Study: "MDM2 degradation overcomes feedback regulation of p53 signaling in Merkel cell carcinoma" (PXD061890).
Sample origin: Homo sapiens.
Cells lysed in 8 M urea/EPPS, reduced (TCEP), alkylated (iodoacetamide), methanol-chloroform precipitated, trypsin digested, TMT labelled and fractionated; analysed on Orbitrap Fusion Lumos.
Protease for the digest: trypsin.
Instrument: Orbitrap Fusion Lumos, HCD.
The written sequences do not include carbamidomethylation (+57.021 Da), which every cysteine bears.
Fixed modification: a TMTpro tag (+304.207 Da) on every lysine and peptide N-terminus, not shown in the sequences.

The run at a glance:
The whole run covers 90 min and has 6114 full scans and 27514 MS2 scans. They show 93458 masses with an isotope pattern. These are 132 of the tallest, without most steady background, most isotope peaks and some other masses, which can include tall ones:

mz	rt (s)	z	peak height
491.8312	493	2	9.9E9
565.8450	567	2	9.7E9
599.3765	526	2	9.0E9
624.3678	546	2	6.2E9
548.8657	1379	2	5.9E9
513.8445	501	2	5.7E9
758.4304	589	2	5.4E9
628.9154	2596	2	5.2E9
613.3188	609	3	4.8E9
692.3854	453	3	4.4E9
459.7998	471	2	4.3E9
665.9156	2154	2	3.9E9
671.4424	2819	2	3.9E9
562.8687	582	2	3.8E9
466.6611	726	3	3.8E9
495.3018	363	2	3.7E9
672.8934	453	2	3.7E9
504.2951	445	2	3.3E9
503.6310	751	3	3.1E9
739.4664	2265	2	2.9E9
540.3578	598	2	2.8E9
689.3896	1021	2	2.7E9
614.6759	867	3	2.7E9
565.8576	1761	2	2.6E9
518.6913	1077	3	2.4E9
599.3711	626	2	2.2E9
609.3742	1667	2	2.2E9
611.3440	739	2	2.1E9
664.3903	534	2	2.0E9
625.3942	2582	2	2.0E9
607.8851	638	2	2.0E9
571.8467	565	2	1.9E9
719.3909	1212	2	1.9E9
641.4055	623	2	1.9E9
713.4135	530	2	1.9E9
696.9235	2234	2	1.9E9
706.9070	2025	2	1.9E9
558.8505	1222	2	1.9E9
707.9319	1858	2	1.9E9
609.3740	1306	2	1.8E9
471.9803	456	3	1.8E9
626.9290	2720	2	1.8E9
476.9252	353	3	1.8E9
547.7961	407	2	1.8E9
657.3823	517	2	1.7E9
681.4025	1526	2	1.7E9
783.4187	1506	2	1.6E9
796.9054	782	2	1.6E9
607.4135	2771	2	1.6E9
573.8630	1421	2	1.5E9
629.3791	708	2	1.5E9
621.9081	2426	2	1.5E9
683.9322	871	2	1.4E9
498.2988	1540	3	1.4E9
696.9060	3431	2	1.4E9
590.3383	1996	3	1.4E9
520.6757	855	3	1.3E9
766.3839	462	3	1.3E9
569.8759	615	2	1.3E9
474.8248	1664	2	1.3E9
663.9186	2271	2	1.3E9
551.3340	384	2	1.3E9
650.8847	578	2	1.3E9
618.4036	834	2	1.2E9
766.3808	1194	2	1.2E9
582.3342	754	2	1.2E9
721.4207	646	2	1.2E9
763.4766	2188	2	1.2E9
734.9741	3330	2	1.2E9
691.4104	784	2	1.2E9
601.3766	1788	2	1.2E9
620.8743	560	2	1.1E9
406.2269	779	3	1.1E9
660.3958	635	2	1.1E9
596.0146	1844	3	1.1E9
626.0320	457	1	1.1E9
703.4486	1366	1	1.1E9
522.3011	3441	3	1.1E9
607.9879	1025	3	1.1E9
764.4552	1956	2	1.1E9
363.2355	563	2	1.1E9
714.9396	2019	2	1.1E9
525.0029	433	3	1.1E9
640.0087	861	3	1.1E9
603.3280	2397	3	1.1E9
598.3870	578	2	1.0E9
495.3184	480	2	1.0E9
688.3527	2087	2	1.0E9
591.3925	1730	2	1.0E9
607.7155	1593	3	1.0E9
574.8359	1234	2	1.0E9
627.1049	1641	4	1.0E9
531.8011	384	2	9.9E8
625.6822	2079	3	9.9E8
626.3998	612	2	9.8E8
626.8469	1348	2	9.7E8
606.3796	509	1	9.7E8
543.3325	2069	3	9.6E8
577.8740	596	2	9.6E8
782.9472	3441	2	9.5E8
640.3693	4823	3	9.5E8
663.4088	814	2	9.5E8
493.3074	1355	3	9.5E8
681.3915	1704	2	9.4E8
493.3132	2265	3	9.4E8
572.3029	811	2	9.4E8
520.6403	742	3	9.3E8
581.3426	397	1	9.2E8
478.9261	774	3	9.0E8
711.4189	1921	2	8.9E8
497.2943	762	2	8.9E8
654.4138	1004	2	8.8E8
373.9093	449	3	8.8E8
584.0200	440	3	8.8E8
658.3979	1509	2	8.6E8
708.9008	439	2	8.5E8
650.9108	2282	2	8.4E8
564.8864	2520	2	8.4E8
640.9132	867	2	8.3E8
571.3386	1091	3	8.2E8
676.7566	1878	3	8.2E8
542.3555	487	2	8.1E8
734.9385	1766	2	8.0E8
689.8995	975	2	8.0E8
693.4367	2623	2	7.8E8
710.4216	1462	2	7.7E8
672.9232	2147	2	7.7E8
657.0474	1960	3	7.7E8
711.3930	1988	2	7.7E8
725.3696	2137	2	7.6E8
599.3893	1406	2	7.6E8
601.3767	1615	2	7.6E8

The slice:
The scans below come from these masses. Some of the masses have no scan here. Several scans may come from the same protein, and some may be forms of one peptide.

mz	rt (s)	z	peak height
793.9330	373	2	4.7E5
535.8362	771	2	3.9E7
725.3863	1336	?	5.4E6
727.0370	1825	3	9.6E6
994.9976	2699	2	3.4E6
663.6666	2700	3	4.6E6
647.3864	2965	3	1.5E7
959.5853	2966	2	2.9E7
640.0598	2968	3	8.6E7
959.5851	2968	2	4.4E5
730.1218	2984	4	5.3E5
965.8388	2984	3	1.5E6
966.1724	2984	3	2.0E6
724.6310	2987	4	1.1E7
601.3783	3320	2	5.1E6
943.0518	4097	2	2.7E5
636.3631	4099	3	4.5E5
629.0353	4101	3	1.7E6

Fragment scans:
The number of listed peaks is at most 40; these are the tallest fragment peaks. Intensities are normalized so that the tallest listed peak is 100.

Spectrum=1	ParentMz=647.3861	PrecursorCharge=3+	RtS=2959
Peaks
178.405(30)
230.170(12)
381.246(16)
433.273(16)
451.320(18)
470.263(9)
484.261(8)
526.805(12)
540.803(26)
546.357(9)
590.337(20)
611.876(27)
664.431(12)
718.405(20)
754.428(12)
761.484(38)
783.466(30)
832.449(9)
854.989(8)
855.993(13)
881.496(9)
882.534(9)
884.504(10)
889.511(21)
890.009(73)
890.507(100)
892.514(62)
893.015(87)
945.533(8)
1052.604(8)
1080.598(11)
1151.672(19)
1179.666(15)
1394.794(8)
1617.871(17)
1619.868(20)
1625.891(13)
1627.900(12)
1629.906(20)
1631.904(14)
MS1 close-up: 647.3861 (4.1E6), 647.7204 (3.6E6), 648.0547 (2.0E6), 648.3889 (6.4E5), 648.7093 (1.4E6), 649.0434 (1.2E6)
Match: none found

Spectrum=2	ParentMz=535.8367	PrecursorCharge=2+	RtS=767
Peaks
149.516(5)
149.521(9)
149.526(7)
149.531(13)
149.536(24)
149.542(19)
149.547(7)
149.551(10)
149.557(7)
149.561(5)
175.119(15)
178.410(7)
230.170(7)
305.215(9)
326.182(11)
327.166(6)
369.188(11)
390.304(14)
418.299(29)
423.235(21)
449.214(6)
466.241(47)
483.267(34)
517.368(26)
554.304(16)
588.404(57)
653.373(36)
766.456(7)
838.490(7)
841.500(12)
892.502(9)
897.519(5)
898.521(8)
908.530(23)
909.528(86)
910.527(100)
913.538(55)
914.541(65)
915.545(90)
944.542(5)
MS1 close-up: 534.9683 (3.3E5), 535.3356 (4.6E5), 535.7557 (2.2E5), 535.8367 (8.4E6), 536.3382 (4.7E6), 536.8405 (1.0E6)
Match: IVAPPGGR [0.98]
Ions assigned: 175.119 y1, 305.215 intact tag, 369.188 y4-NH3, 390.304 a1, 418.299 b1, 466.241 y5-NH3, 483.267 y5, 517.368 b2, 554.304 y6, 588.404 b3, 653.373 y7

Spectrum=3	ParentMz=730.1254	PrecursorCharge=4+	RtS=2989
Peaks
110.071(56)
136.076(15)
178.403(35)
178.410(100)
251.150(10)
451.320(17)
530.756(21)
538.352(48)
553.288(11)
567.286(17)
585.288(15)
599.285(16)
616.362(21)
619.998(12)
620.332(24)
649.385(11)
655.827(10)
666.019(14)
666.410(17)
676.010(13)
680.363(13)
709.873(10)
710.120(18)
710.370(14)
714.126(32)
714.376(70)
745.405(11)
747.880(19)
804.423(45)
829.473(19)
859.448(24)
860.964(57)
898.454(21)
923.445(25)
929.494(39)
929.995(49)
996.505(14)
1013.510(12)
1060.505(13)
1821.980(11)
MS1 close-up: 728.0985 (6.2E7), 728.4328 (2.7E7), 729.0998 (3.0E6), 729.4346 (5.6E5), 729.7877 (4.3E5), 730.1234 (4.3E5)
Match: M(ox)LDENHHLIQCILEYQSK and a sodium ion in place of a proton (+21.982 Da), position not fixed by the fragments [0.90]
Ions assigned: 110.071 immonium H, 136.076 immonium Y, 251.150 internal-HL, 451.320 y1, 530.756 b6++, 538.352 y2, 599.285 b7++, 616.362 b3-CH4SO, 619.998 y12+++, 620.332 y12+++ M+1, 649.385 y3-NH3, 655.827 b8++, 666.410 y3, 680.363 b3, 714.126 precursor-CH4SO++++, 714.376 precursor-CH4SO++++ M+1, 745.405 b4-CH4SO, 747.880 y9++, 804.423 y10++, 829.473 y4, 859.448 b5-CH4SO, 860.964 y11++, 923.445 b5, 929.494 y12++, 929.995 y12++ M+1, 996.505 b6-CH4SO, 1060.505 b6

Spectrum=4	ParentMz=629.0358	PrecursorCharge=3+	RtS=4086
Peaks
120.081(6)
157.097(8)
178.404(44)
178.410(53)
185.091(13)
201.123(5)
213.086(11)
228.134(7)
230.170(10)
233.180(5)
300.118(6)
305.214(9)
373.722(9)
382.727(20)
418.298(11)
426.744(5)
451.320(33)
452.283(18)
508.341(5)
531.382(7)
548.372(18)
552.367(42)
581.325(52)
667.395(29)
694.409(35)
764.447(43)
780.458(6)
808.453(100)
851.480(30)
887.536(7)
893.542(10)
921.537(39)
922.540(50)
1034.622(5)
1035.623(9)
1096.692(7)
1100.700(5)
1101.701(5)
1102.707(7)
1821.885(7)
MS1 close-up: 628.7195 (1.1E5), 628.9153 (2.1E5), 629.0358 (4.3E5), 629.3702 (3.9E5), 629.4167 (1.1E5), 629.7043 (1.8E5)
Match: FEINLISPDTK [0.99]
Ions assigned: 120.081 immonium F, 157.097 internal-SP-CO, 185.091 internal-SP, 201.123 internal-IS, 213.086 internal-PD, 228.134 internal-IN, 300.118 internal-SPD, 305.214 intact tag, 373.722 y4-H2O++, 382.727 y4++, 451.320 y1, 452.283 b1, 552.367 y2, 581.325 b2, 667.395 y3, 694.409 b3, 764.447 y4, 780.458 a4, 808.453 b4, 851.480 y5, 893.542 a5, 921.537 b5, 1034.622 b6

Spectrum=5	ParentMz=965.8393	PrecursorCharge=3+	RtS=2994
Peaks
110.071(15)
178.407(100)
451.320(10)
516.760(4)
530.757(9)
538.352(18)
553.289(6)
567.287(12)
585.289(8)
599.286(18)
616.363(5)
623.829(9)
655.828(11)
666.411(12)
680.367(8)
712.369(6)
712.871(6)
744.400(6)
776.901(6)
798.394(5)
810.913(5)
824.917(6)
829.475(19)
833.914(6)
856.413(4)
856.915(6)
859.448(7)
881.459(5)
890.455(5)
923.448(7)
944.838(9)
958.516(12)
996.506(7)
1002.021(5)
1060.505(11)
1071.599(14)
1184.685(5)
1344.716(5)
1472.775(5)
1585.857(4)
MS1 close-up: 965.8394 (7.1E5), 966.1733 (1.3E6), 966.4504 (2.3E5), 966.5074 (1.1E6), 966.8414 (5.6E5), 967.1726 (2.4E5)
Relative to scan 3, this peptide measures about 21.98 Da lighter. Shared peaks include scan 3's b6, b6++, b7++, b8++, y1, y2, y3 and y4.
Match: M(ox)LDENHHLIQCILEYQSK [0.99]
Ions assigned: 110.071 immonium H, 451.320 y1, 530.757 b6++, 538.352 y2, 599.286 b7++, 616.363 b3-CH4SO, 655.828 b8++, 666.411 y3, 680.367 b3, 712.369 b9++, 712.871 b9++ M+1, 829.475 y4, 856.413 b11++, 856.915 b11++ M+1, 859.448 b5-CH4SO, 923.448 b5, 958.516 y5, 996.506 b6-CH4SO, 1060.505 b6, 1071.599 y6, 1184.685 y7, 1344.716 y8, 1472.775 y9, 1585.857 y10

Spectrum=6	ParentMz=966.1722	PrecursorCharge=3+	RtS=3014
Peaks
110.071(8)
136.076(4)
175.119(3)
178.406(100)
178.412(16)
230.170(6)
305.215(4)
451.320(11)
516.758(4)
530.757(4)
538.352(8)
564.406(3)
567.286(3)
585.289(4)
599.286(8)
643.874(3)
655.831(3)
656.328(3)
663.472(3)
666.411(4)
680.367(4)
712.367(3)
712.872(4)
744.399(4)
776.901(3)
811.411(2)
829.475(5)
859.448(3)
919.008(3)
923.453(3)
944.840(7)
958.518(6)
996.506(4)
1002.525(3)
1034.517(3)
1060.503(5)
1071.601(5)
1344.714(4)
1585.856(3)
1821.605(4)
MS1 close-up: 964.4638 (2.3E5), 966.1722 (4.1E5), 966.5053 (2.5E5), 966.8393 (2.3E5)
Match: M(ox)LDENHHLIQCILEYQSK picked at isotope +1 [0.98]
Ions assigned: 110.071 immonium H, 136.076 immonium Y, 305.215 intact tag, 451.320 y1, 530.757 b6++, 538.352 y2, 599.286 b7++, 655.831 b8++, 656.328 b8++ M+1, 666.411 y3, 680.367 b3, 712.367 b9++, 712.872 b9++ M+1, 829.475 y4, 859.448 b5-CH4SO, 923.453 b5, 958.518 y5, 996.506 b6-CH4SO, 1060.503 b6, 1071.601 y6, 1344.714 y8, 1585.856 y10

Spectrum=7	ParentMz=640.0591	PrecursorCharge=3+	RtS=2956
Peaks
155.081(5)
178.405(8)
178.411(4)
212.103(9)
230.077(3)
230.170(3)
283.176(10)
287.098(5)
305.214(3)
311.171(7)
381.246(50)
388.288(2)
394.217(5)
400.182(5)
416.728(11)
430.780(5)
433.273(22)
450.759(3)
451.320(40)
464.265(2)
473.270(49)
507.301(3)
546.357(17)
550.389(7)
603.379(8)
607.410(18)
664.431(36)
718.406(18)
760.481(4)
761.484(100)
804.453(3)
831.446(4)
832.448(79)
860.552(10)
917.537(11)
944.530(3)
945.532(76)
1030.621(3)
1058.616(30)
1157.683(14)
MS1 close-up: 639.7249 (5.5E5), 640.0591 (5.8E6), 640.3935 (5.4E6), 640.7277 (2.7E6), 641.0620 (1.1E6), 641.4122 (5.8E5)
Match: QIGDNLIVPGGVK [0.99]
Ions assigned: 155.081 internal-PG, 212.103 internal-PGG, 230.077 internal-DN, 287.098 internal-GDN, 305.214 intact tag, 311.171 internal-VPGG, 381.246 y5++, 400.182 internal-IGDN, 430.780 y6++, 433.273 b1, 451.320 y1, 546.357 b2, 550.389 y2, 603.379 b3, 607.410 y3, 664.431 y4, 718.406 b4, 761.484 y5, 804.453 a5, 832.448 b5, 860.552 y6, 917.537 a6, 945.532 b6, 1030.621 a7, 1058.616 b7, 1157.683 b8

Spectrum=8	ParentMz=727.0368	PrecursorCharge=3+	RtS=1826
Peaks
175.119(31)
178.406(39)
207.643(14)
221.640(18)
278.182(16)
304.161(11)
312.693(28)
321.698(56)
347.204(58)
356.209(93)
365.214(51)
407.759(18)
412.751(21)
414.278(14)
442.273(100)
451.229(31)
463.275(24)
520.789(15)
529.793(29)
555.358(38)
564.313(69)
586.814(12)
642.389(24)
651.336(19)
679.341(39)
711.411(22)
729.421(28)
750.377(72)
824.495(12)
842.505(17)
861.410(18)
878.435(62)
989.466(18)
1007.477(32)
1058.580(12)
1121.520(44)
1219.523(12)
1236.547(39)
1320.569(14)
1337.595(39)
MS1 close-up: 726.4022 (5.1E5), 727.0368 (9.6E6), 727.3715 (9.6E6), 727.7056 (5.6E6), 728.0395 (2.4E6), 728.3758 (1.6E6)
Match: HLSSLTDNEQADIFER [0.99]
Ions assigned: 175.119 y1, 221.640 b1++, 278.182 b2++, 304.161 y2, 312.693 b3-H2O++, 321.698 b3++, 356.209 b4-H2O++, 365.214 b4++, 412.751 b5-H2O++, 414.278 a1, 442.273 b1, 451.229 y3, 463.275 b6-H2O++, 520.789 b7-H2O++, 529.793 b7++, 555.358 b2, 564.313 y4, 586.814 b8++, 642.389 b3, 651.336 b9++, 679.341 y5, 711.411 b4-H2O, 729.421 b4, 750.377 y6, 824.495 b5-H2O, 842.505 b5, 861.410 y7-NH3, 878.435 y7, 989.466 y8-H2O, 1007.477 y8, 1058.580 b7, 1121.520 y9, 1219.523 y10-NH3, 1236.547 y10, 1320.569 y11-NH3, 1337.595 y11

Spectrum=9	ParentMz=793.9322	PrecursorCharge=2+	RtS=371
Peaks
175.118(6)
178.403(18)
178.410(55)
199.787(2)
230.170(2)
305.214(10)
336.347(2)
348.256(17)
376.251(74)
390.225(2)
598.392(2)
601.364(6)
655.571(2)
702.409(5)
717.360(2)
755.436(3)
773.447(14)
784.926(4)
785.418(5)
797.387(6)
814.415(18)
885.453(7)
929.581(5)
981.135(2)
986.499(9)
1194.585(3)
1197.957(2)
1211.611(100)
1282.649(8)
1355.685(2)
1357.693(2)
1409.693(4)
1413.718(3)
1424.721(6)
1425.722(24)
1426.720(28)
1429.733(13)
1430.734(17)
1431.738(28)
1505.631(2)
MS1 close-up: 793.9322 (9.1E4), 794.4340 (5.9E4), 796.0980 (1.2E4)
Match: APQTAPSAQQQR [0.99]
Ions assigned: 175.118 y1, 305.214 intact tag, 348.256 a1, 376.251 b1, 601.364 b3, 702.409 b4, 717.360 y6, 755.436 b5-H2O, 773.447 b5, 784.926 precursor-H2O++, 785.418 precursor-NH3++, 797.387 y7-NH3, 814.415 y7, 885.453 y8, 986.499 y9, 1194.585 y11-NH3, 1211.611 y11

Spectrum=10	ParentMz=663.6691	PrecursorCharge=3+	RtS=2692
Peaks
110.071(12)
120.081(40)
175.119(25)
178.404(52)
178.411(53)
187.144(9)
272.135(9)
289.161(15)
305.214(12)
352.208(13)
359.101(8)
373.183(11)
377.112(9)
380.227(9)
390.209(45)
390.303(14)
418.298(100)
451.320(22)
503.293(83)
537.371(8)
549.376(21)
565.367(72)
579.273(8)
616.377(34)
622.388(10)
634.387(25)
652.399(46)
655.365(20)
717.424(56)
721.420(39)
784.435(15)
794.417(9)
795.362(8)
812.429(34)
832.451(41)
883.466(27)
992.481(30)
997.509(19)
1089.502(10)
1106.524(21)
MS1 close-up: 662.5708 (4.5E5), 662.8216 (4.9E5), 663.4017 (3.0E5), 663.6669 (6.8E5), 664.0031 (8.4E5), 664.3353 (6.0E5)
Match: LFSCANCDTILTNR [0.99]
Ions assigned: 120.081 immonium F, 175.119 y1, 272.135 y2-NH3, 289.161 y2, 305.214 intact tag, 359.101 internal-CDT-H2O, 373.183 y3-NH3, 377.112 internal-CDT, 390.209 y3, 390.303 a1, 418.298 b1, 503.293 y4, 537.371 a2, 565.367 b2, 616.377 y5, 634.387 b3-H2O, 652.399 b3, 717.424 y6, 784.435 a4, 794.417 b4-H2O, 812.429 b4, 832.451 y7, 883.466 b5, 992.481 y8, 997.509 b6, 1089.502 y9-NH3, 1106.524 y9

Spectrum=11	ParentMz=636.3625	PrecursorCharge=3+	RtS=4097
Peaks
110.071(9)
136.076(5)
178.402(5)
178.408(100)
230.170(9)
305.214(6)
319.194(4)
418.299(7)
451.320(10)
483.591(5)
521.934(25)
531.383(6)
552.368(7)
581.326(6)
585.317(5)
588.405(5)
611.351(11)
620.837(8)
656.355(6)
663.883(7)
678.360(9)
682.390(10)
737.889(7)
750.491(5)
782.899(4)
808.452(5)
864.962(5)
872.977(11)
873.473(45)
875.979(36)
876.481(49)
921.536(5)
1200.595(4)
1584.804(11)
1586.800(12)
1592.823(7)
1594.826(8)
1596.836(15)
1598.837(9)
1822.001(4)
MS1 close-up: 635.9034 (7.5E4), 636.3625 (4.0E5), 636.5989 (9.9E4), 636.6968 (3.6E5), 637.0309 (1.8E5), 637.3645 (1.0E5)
Compared with scan 4, this peptide measures about 21.98 Da heavier. Shared peaks include scan 4's b2, b4, b5, y1 and y2.
Match: FEINLISPDTK + a sodium ion in place of a proton (+21.982 Da) (site open) [0.75]
Ions assigned: 305.214 intact tag, 451.320 y1, 552.368 y2, 581.326 b2, 663.883 y9++, 808.452 b4, 921.536 b5

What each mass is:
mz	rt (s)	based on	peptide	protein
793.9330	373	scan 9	APQTAPSAQQQR	SS18L1
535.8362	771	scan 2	IVAPPGGR	DPYSL3 (or a close relative)
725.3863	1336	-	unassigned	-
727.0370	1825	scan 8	HLSSLTDNEQADIFER	TBC1D4
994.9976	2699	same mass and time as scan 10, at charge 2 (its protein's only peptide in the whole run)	LFSCANCDTILTNR	YPEL5 (rests on one peptide)
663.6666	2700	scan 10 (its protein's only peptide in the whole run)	LFSCANCDTILTNR	YPEL5 (rests on one peptide)
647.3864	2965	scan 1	unassigned	-
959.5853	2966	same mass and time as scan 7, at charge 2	QIGDNLIVPGGVK	DPYSL3
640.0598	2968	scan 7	QIGDNLIVPGGVK	DPYSL3
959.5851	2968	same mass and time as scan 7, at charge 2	QIGDNLIVPGGVK	DPYSL3
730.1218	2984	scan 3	M(ox)LDENHHLIQCILEYQSK + a sodium ion in place of a proton (+21.982 Da) (site open)	SS18L1
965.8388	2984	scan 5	M(ox)LDENHHLIQCILEYQSK	SS18L1
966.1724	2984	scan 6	M(ox)LDENHHLIQCILEYQSK picked at isotope +1	SS18L1
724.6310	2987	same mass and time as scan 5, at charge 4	M(ox)LDENHHLIQCILEYQSK	SS18L1
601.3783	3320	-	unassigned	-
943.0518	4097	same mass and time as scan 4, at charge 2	FEINLISPDTK	TBC1D4
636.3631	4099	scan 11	FEINLISPDTK and a sodium ion in place of a proton (+21.982 Da), position not fixed by the fragments (uncertain)	TBC1D4, if the peptide is right
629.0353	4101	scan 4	FEINLISPDTK	TBC1D4

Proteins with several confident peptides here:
- Scans 2 and 7: 2 peptides of Dihydropyrimidinase-related protein 3 (DPYSL3, Q14195). These scans cover residues 44-56 and 556-563 of its 570 residues. 1 of the peptides could also come from a close relative.
- Scans 3, 5, 6 and 9: 2 peptides of Calcium-responsive transactivator (SS18L1, O75177). These scans cover residues 24-41 and 371-382 of its 396 residues.
- Scans 4 and 8: 2 peptides of TBC1 domain family member 4 (TBC1D4, O60343). These scans cover residues 364-374 and 483-498 of its 1298 residues. Scan 11 may belong here too.